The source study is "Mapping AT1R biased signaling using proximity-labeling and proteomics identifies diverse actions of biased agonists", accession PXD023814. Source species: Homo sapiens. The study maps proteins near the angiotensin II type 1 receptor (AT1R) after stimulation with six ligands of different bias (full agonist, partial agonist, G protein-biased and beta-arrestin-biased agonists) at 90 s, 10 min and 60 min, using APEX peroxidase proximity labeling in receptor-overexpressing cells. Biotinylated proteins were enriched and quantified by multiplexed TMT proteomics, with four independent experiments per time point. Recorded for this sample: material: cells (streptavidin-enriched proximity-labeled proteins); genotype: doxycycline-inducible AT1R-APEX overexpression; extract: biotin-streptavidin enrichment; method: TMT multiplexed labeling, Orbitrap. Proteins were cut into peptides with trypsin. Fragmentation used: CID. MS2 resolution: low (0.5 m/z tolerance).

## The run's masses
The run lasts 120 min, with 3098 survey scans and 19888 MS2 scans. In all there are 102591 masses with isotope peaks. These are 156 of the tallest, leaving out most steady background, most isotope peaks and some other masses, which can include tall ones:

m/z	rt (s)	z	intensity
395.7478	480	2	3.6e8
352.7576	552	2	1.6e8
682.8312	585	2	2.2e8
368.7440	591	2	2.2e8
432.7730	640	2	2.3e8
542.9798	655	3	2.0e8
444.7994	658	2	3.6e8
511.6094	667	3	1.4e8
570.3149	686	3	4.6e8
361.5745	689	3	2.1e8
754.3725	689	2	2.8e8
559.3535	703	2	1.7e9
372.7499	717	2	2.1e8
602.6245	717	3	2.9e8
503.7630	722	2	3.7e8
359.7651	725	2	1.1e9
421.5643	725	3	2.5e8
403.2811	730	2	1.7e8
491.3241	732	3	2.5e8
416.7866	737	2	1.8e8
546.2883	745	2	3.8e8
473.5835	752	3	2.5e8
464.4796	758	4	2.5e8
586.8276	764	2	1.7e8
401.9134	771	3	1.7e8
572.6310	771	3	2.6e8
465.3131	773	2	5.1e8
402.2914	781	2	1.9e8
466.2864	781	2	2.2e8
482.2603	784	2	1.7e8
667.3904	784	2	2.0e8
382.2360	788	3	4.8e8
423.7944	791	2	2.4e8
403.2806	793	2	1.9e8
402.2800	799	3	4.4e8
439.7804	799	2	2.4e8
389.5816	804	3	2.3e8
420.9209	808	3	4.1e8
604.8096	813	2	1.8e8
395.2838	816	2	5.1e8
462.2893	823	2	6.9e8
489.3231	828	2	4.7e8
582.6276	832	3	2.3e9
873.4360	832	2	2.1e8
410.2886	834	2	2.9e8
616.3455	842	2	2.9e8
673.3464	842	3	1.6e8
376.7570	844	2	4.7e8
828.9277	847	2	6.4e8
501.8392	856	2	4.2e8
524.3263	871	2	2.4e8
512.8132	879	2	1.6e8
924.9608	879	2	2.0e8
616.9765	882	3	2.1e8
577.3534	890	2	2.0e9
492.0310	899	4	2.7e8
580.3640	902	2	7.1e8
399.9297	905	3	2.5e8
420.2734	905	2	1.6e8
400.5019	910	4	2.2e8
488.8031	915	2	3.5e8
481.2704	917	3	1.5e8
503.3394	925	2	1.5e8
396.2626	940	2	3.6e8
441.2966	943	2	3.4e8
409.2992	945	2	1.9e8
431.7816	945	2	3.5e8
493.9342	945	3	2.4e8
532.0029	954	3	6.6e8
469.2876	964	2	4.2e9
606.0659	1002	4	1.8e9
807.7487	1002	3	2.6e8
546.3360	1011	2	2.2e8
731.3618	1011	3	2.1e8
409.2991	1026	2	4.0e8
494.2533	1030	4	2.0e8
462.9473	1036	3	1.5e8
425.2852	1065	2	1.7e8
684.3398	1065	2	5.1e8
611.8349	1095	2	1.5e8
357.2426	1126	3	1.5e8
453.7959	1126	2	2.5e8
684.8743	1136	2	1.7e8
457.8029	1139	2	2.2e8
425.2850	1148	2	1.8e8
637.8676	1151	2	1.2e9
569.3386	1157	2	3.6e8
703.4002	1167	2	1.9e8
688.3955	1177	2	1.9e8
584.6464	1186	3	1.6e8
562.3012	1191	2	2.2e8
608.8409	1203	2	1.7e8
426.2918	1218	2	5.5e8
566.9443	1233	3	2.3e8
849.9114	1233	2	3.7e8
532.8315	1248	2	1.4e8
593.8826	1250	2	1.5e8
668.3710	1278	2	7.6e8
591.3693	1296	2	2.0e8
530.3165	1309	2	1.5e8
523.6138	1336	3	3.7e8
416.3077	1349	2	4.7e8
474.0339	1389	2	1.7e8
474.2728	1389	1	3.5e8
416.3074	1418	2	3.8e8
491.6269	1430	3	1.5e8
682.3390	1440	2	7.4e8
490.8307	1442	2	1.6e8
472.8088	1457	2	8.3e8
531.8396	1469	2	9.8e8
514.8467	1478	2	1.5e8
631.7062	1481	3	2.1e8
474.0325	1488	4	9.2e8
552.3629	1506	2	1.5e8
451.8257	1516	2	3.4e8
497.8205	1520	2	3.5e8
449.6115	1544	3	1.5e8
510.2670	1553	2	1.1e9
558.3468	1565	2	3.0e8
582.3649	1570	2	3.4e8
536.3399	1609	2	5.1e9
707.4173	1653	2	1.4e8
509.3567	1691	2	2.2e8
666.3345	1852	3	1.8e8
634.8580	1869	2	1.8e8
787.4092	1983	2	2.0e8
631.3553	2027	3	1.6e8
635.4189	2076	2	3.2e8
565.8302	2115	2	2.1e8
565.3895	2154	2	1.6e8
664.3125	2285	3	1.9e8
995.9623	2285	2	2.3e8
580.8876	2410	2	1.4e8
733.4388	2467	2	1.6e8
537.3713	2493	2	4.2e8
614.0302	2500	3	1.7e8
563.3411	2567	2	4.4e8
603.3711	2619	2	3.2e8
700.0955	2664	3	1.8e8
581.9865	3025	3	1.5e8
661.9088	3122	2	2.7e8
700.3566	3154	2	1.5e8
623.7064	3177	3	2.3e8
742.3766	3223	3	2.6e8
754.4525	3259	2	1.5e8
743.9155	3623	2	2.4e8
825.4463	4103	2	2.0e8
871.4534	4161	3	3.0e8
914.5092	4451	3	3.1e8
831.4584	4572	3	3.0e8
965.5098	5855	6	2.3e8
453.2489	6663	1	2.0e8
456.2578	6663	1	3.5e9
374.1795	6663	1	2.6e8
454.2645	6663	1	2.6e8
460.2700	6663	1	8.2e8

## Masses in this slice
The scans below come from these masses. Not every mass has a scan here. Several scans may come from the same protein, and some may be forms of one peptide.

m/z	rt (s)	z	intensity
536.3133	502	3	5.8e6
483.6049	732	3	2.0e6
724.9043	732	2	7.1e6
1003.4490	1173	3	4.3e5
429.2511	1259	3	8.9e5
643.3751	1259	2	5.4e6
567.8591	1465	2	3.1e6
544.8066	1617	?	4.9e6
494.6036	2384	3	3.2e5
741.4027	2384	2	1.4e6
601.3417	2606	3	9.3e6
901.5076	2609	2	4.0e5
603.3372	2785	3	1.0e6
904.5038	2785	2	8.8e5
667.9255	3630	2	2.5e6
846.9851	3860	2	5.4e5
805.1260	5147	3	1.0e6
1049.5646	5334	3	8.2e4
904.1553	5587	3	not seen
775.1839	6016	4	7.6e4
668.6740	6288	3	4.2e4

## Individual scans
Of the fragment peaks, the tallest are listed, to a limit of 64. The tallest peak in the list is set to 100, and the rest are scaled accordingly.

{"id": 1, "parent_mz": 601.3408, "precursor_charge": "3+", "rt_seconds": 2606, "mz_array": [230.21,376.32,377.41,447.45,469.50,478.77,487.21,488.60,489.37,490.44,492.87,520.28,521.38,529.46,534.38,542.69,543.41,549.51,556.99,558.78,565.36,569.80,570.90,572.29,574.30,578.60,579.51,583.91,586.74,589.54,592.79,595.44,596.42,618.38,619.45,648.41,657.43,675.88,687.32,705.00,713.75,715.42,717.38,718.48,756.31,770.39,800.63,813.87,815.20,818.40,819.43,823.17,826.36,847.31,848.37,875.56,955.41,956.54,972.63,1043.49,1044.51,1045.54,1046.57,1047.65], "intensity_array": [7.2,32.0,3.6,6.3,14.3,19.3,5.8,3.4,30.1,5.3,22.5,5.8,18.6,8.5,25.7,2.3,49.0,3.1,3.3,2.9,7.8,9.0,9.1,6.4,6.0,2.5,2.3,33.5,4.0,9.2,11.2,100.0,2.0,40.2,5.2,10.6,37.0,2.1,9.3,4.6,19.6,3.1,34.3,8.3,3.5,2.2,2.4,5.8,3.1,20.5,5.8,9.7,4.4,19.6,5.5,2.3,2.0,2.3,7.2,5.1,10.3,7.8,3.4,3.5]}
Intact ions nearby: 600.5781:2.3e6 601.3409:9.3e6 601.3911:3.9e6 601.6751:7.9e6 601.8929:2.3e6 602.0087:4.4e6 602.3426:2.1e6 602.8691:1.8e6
Proposed peptide: (tmt)-ALC(cam)LC(cam)HTVEIK(tmt) [0.99]
Peak labels:
376.32,y(1)
489.37,y(2)
618.38,y(3)
717.38,y(4)
818.40,y(5)
955.41,y(6)
478.77,y(6)++
574.30,b(3)
687.32,b(4)
847.31,b(5)
492.87,b(6)++
543.41,b(7)++
592.79,b(8)++
657.43,b(9)++
713.75,b(10)++
534.38,b(7)-H2O++
583.91,b(8)-H2O++
648.41,b(9)-H2O++
595.44,parent-H2O+++
377.41,y(1) iso1
490.44,y(2) iso1
619.45,y(3) iso1
718.48,y(4) iso1
819.43,y(5) iso1
848.37,b(5) iso1

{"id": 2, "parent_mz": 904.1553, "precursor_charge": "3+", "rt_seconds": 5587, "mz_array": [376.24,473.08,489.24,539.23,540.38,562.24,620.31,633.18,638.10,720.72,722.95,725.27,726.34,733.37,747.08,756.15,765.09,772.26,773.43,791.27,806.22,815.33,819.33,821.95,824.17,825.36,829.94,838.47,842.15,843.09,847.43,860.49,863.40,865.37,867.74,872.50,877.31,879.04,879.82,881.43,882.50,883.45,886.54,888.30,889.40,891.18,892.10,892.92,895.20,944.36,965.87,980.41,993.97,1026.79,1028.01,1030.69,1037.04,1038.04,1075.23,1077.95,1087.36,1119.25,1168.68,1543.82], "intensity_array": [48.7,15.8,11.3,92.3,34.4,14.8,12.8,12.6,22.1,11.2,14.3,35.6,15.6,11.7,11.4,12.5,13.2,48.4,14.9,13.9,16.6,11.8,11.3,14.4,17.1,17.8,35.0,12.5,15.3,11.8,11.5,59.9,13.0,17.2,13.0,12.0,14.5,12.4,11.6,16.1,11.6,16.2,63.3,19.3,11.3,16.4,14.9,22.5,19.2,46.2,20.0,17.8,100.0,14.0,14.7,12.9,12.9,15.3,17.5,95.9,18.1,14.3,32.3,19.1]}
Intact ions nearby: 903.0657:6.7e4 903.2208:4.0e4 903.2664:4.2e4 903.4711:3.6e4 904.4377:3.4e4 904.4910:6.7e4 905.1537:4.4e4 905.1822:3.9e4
Proposed peptide: (tmt)-EGGFPQELWLGVSADAVSVYK(tmt) [0.99]
Peak labels:
376.24,y(1)
539.23,y(2)
638.10,y(3)
725.27,y(4)
824.17,y(5)
895.20,y(6)
473.08,b(3)
1087.36,b(8)
772.26,b(12)++
815.33,b(13)++
944.36,b(16)++
993.97,b(17)++
877.31,y(6)-H2O
1028.01,b(18)-H2O++
620.31,b(4) or y(3)-H2O
806.22,b(13)-H2O++ or y(5)-H2O
1037.04,b(18)++ or y(17)-H2O++
540.38,y(2) iso1
726.34,y(4) iso1

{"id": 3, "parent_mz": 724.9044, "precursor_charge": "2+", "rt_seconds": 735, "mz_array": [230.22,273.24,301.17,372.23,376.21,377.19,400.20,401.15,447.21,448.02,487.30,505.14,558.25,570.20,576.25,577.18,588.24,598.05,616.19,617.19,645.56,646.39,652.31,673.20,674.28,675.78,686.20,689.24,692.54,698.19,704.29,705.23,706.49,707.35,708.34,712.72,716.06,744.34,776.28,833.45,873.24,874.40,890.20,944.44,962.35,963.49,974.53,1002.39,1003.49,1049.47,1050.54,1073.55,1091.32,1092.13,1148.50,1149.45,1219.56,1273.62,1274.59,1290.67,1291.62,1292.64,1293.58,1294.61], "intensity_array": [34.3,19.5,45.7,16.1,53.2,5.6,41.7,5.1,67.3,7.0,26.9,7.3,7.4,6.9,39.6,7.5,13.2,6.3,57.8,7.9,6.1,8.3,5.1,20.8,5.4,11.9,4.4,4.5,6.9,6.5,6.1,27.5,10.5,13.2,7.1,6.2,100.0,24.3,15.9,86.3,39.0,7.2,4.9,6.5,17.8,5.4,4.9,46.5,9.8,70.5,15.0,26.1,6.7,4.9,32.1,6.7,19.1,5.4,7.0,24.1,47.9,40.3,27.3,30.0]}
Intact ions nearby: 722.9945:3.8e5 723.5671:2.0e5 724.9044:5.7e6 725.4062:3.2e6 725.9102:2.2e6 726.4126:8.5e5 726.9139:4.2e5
Proposed peptide: (tmt)-AVSEGAEEAK(tmt) [0.99]
Peak labels:
376.21,y(1)
447.21,y(2)
576.25,y(3)
705.23,y(4)
776.28,y(5)
833.45,y(6)
962.35,y(7)
1049.47,y(8)
1148.50,y(9)
301.17,b(1)
400.20,b(2)
487.30,b(3)
616.19,b(4)
673.20,b(5)
744.34,b(6)
873.24,b(7)
1002.39,b(8)
1073.55,b(9)
558.25,y(3)-H2O
944.44,y(7)-H2O
273.24,a(1)
372.23,a(2)
588.24,a(4)
716.06,parent-H2O++
377.19,y(1) iso1
401.15,b(2) iso1
448.02,y(2) iso1
577.18,y(3) iso1
617.19,b(4) iso1
674.28,b(5) iso1
874.40,b(7) iso1
963.49,y(7) iso1
1003.49,b(8) iso1
1050.54,y(8) iso1
1149.45,y(9) iso1

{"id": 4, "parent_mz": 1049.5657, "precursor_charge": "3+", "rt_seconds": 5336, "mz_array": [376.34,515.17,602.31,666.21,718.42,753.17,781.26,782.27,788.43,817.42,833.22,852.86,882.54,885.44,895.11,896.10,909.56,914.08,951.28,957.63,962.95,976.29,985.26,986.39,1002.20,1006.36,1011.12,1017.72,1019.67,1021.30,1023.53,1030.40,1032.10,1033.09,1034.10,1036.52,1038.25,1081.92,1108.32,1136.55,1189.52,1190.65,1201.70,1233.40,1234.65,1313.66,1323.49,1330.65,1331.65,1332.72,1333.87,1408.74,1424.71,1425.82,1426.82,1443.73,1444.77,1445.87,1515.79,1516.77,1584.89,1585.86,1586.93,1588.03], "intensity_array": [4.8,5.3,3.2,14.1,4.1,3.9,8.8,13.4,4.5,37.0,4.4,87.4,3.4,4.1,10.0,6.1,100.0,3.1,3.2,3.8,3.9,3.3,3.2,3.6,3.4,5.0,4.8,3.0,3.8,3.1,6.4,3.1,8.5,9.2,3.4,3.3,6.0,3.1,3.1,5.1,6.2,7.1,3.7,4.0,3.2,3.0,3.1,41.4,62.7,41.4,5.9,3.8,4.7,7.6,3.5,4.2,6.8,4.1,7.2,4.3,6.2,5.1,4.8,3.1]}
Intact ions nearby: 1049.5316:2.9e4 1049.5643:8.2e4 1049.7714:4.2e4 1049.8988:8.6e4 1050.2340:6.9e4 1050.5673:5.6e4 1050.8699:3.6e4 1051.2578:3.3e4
Proposed peptide: (tmt)-LQYLQGDYTLHAAIPPLEEVYSLQR [0.90]
Peak labels:
666.21,y(5)
1023.53,y(8)
1330.65,y(11)
1443.73,y(12)
1424.71,b(10)
781.26,b(11)++
817.42,b(12)++
852.86,b(13)++
957.63,b(15)++

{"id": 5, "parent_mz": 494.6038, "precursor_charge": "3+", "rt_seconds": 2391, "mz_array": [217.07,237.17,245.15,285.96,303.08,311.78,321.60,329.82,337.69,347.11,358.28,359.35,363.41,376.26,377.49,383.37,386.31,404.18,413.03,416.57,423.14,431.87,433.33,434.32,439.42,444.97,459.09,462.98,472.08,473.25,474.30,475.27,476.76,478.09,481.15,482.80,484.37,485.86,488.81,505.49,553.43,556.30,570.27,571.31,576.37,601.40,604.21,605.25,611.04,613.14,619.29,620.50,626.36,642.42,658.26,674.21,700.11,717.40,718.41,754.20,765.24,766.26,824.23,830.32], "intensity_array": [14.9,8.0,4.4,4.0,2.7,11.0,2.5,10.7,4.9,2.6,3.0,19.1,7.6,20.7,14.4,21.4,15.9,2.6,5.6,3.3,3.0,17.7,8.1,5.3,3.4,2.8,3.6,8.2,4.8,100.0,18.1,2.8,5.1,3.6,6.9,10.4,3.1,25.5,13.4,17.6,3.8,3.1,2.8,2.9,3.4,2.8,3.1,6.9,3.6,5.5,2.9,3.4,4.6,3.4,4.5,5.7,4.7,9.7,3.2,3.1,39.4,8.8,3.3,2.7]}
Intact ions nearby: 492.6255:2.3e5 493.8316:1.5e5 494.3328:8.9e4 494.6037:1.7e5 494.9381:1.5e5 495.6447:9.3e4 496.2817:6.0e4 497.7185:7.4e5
Proposed peptide: (tmt)-FGGNC(cam)PFPK(tmt) [0.99]
Peak labels:
376.26,y(1)
473.25,y(2)
717.40,y(4)
359.35,y(4)++
605.25,b(4)
765.24,b(5)
383.37,b(5)++
431.87,b(6)++
505.49,b(7)++
488.81,parent-H2O+++
474.30,y(2) iso1
718.41,y(4) iso1
766.26,b(5) iso1

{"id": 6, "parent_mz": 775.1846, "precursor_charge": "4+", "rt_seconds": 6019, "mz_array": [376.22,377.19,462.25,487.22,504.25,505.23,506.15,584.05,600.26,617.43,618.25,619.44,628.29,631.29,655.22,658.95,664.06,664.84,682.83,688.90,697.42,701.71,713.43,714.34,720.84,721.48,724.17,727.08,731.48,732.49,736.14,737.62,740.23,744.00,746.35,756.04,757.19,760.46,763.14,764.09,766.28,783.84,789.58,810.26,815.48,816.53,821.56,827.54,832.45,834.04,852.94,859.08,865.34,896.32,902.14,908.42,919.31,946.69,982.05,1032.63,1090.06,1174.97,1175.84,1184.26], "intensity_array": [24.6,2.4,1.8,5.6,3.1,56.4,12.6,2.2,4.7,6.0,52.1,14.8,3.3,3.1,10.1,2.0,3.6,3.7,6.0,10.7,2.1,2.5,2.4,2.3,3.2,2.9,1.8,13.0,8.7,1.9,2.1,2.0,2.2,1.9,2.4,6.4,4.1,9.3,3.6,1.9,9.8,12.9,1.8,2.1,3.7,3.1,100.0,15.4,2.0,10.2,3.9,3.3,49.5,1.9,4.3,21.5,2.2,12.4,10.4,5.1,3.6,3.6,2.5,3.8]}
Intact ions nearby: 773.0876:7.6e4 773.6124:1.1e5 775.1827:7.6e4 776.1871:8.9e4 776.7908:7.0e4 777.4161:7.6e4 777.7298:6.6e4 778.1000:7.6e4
Proposed peptide: (tmt)-LGLLALINEESHFPQATDSTLLEK(tmt) [0.99]
Peak labels:
376.22,y(1)
505.23,y(2)
618.25,y(3)
731.48,y(4)
832.45,y(5)
902.14,y(14)++
697.42,b(5)
760.46,b(12)++
834.04,b(13)++
946.69,b(15)++
982.05,b(16)++
1032.63,b(17)++
1090.06,b(18)++
1184.26,b(20)++
487.22,y(2)-H2O
600.26,y(3)-H2O
713.43,y(4)-H2O
815.48,y(5)-NH3
377.19,y(1) iso1
506.15,y(2) iso1
619.44,y(3) iso1
732.49,y(4) iso1

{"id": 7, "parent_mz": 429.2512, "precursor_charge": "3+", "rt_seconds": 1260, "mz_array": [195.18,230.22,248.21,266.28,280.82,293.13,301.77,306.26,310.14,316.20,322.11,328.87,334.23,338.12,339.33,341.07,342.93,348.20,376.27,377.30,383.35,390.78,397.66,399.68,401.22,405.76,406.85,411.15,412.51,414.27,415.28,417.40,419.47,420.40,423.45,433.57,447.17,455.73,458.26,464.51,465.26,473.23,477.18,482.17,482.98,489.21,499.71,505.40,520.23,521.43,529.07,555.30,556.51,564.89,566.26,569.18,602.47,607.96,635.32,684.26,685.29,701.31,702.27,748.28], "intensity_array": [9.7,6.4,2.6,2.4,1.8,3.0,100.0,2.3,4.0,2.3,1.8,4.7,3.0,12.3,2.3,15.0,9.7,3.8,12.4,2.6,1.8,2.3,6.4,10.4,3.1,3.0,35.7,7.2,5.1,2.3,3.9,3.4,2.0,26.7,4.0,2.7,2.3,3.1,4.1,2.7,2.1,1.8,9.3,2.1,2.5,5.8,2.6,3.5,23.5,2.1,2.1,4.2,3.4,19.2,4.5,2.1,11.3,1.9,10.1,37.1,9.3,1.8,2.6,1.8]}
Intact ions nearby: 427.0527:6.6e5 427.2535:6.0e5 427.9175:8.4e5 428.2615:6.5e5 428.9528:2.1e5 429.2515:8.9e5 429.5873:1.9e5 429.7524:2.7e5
Proposed peptide: (tmt)-LDPEPEK(tmt) [0.95]
Peak labels:
376.27,y(1)
505.40,y(2)
602.47,y(3)
301.77,y(3)++
458.26,b(2)
555.30,b(3)
684.26,b(4)
342.93,b(4)++
377.30,y(1) iso1
685.29,b(4) iso1

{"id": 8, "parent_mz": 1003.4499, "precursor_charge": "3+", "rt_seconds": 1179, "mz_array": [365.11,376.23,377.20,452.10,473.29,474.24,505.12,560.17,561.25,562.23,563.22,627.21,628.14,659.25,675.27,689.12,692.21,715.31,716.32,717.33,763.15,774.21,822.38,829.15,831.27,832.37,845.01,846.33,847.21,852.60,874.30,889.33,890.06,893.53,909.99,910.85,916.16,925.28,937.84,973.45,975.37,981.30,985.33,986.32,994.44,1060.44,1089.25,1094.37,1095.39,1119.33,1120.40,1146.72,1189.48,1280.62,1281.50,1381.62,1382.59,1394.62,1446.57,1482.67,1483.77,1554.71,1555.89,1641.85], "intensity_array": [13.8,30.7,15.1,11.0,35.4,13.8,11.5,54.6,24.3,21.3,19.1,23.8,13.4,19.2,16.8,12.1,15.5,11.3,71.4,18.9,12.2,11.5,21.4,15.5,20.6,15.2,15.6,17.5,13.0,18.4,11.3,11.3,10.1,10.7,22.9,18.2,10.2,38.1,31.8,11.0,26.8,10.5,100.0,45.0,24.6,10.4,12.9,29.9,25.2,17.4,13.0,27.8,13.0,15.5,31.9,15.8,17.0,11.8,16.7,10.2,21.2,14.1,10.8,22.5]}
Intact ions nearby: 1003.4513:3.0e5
Proposed peptide: (tmt)-NAYNQGLEC(cam)DHGDDEGGDDGVSPK(tmt) isolated at M+1 [0.85]; something unlisted [0.15]
Peak labels:
376.23,y(1)
473.29,y(2)
560.17,y(3)
659.25,y(4)
716.32,y(5)
831.27,y(6)
1060.44,y(9)
1189.48,y(10)
1094.37,y(19)++
692.21,b(4)
1119.33,b(8)
1394.62,b(10)
852.60,b(13)++
909.99,b(14)++
1089.25,b(18)++
1146.72,b(19)++
985.33,y(8)-H2O
675.27,b(4)-NH3
973.45,b(7)-NH3
474.24,y(2) iso1
561.25,y(3) iso1
717.33,y(5) iso1
986.32,y(8)-H2O iso1
1120.40,b(8) iso1

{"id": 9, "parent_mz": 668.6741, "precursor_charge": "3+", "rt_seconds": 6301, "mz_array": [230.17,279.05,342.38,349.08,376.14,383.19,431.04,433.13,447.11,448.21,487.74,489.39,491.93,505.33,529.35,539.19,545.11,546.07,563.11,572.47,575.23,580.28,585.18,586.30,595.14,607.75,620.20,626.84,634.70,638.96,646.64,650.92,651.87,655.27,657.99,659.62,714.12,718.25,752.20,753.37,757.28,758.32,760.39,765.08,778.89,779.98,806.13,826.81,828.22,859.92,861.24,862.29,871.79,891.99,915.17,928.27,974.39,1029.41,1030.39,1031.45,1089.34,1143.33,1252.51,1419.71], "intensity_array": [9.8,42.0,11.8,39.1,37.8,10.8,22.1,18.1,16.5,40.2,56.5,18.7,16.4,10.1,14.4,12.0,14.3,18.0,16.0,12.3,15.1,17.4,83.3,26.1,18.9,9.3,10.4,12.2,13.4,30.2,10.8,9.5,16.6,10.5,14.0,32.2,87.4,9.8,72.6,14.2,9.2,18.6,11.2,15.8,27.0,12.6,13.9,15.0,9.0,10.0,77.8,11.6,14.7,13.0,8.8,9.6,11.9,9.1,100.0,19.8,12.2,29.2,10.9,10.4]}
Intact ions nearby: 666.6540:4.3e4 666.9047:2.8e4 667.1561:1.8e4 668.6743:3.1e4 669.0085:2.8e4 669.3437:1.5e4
Proposed peptide: (tmt)-FDFIYDLFEHVSSR [0.99]
Peak labels:
448.21,y(4)
585.18,y(5)
714.12,y(6)
861.24,y(7)
974.39,y(8)
487.74,y(8)++
1089.34,y(9)
545.11,y(9)++
1252.51,y(10)
626.84,y(10)++
757.28,y(12)++
491.93,b(2)
638.96,b(3)
752.20,b(4)
1030.39,b(6)
1143.33,b(7)
572.47,b(7)++
1419.71,b(9)
778.89,b(10)++
828.22,b(11)++
871.79,b(12)++
563.11,b(7)-H2O++
349.08,y(3) or a(1)
431.04,y(7)++ or y(4)-NH3
915.17,b(5) or b(13)++
586.30,y(5) iso1
753.37,b(4) iso1
862.29,y(7) iso1
1031.45,b(6) iso1

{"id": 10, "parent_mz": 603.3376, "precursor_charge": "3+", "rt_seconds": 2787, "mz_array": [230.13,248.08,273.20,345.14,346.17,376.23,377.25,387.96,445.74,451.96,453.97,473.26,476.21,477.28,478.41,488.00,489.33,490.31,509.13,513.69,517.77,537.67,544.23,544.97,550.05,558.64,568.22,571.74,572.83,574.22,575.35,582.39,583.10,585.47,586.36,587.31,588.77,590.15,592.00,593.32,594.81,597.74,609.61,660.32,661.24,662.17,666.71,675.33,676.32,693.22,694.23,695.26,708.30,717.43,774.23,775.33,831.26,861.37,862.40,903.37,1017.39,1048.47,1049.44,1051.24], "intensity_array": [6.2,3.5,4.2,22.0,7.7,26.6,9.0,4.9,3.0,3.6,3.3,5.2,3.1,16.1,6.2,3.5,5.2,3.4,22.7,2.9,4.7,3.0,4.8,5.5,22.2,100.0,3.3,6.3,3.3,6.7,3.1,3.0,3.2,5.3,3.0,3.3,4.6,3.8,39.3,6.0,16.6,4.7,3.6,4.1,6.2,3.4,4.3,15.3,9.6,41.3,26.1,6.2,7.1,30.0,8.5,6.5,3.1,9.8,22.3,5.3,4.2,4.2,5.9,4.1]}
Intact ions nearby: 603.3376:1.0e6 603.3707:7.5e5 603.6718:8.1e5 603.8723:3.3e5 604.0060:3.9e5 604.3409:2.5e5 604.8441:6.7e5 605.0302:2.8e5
Proposed peptide: (tmt)-WSSAIQNVTDTK(tmt) [0.99]
Peak labels:
376.23,y(1)
477.28,y(2)
592.00,y(3)
693.22,y(4)
517.77,y(7)++
590.15,b(3)
661.24,b(4)
774.23,b(5)
558.64,b(8)++
675.33,y(4)-H2O
377.25,y(1) iso1
478.41,y(2) iso1
662.17,b(4) iso1

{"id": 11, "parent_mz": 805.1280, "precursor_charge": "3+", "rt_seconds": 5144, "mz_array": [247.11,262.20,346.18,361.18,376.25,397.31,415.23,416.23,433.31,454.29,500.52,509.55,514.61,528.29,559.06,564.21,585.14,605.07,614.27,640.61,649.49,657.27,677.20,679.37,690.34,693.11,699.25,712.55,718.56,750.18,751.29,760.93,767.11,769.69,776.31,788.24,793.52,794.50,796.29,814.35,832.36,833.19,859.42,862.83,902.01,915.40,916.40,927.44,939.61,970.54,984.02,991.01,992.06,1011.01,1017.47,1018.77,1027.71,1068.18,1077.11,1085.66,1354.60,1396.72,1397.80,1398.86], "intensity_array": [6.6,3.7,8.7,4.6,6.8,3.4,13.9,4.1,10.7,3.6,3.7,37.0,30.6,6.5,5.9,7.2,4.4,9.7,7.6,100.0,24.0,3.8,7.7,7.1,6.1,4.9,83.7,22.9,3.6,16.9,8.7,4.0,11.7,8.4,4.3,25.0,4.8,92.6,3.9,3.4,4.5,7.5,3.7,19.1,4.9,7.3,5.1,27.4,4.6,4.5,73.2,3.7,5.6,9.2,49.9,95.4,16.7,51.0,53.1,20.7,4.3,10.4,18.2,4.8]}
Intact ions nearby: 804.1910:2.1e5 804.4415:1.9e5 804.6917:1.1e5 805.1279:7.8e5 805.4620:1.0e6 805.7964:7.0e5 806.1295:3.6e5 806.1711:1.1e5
Proposed peptide: (tmt)-VEVGSITPLTAVPGLGEMGK(tmt) [0.90]
Peak labels:
376.25,y(1)
433.31,y(2)
564.21,y(3)
1017.47,y(8)
509.55,y(8)++
614.27,b(4)
814.35,b(6)
915.40,b(7)
649.49,b(11)++
1396.72,b(12)
699.25,b(12)++
832.36,b(15)++
991.01,b(18)++
415.23,y(2)-H2O
605.07,b(10)-H2O++
640.61,b(11)-H2O++
767.11,b(14)-H2O++
750.18,y(5) or y(13)++
1011.01,b(19)-H2O++ or b(19)-NH3++

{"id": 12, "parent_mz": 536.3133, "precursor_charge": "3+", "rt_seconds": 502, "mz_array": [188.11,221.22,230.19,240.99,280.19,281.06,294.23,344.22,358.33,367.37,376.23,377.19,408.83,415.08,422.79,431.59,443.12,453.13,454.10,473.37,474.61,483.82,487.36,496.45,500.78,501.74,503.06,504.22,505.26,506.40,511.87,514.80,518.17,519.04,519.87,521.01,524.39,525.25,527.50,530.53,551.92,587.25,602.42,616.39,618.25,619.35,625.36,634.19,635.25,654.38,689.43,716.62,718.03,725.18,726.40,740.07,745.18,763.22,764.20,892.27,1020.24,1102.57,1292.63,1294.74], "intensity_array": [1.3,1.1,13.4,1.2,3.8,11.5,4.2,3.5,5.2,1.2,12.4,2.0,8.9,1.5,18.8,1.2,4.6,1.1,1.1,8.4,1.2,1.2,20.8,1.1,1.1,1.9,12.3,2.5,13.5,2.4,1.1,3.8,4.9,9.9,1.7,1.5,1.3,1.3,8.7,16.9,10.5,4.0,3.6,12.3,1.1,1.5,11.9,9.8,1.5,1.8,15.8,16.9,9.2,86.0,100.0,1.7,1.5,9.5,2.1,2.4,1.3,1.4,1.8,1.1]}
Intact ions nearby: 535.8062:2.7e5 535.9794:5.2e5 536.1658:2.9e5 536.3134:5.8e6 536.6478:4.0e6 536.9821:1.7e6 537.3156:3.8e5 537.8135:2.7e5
Proposed peptide: (tmt)-K(tmt)QEEEEK(tmt) [0.99]
Peak labels:
376.23,y(1)
505.26,y(2)
634.19,y(3)
763.22,y(4)
892.27,y(5)
587.25,b(1)
294.23,b(1)++
422.79,b(3)++
487.36,b(4)++
1102.57,b(5)
551.92,b(5)++
616.39,b(6)++
530.53,parent-H2O+++
377.19,y(1) iso1
506.40,y(2) iso1
635.25,y(3) iso1
764.20,y(4) iso1

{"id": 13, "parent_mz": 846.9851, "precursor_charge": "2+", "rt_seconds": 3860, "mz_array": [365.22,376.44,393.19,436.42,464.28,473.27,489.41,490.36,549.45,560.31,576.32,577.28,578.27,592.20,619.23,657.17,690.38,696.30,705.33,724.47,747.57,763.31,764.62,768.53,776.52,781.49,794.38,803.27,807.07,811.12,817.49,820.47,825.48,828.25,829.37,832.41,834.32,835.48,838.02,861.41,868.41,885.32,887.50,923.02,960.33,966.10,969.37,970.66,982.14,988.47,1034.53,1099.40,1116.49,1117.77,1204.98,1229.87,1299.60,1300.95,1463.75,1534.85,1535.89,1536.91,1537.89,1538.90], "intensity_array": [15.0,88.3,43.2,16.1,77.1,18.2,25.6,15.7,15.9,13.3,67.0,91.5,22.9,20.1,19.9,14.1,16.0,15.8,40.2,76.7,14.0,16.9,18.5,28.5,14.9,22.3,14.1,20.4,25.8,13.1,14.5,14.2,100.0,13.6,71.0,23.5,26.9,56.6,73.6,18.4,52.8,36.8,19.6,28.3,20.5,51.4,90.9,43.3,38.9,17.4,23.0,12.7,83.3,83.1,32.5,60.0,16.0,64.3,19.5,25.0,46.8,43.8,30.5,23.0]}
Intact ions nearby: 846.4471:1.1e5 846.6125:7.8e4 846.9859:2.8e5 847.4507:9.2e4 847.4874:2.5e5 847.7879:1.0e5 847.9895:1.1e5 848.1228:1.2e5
Proposed peptide: (tmt)-YALFTYESLK(tmt) [0.99]
Peak labels:
376.44,y(1)
489.41,y(2)
576.32,y(3)
705.33,y(4)
868.41,y(5)
969.37,y(6)
1116.49,y(7)
1229.87,y(8)
1300.95,y(9)
393.19,b(1)
464.28,b(2)
577.28,b(3)
724.47,b(4)
825.48,b(5)
988.47,b(6)
1117.77,b(7)
1299.60,b(9)-H2O
365.22,a(1)
436.42,a(2)
549.45,a(3)
696.30,a(4)
838.02,parent-H2O++
578.27,b(3) iso1

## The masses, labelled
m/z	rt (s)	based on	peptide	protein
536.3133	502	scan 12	(tmt)-K(tmt)QEEEEK(tmt)	MYO10
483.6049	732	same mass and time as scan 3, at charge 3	(tmt)-AVSEGAEEAK(tmt)	KIAA1671
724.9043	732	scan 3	(tmt)-AVSEGAEEAK(tmt)	KIAA1671
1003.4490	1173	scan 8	(tmt)-NAYNQGLEC(cam)DHGDDEGGDDGVSPK(tmt) isolated at M+1	ITPR2
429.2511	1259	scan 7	(tmt)-LDPEPEK(tmt)	KIAA1671
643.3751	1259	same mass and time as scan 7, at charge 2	(tmt)-LDPEPEK(tmt)	KIAA1671
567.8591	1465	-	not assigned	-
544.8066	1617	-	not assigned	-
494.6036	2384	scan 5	(tmt)-FGGNC(cam)PFPK(tmt)	KIAA1671
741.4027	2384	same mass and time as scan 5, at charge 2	(tmt)-FGGNC(cam)PFPK(tmt)	KIAA1671
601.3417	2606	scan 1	(tmt)-ALC(cam)LC(cam)HTVEIK(tmt)	ATP11C
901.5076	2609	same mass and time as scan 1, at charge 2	(tmt)-ALC(cam)LC(cam)HTVEIK(tmt)	ATP11C
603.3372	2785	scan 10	(tmt)-WSSAIQNVTDTK(tmt)	MYO10
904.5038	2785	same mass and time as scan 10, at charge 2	(tmt)-WSSAIQNVTDTK(tmt)	MYO10
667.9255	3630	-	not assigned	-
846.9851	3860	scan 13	(tmt)-YALFTYESLK(tmt)	MYO10
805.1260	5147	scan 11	(tmt)-VEVGSITPLTAVPGLGEMGK(tmt)	KIAA1671
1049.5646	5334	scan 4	(tmt)-LQYLQGDYTLHAAIPPLEEVYSLQR	MYO10
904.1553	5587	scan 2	(tmt)-EGGFPQELWLGVSADAVSVYK(tmt)	MYO10
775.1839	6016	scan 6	(tmt)-LGLLALINEESHFPQATDSTLLEK(tmt)	MYO10
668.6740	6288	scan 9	(tmt)-FDFIYDLFEHVSSR	MYO10

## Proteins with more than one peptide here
- Scans 2, 4, 6, 9, 10, 12 and 13: 7 peptides of Unconventional myosin-X (MYO10, Q9HD67). These scans cover residues 500-523, 581-594, 823-829, 1488-1499, 1668-1677, 1835-1859 and 1964-1984 of its 2058 residues.
- Scans 3, 5, 7 and 11: 4 peptides of Uncharacterized protein KIAA1671 (KIAA1671, Q9BY89). These scans cover residues 5-24, 159-168, 392-398 and 813-821 of its 1806 residues.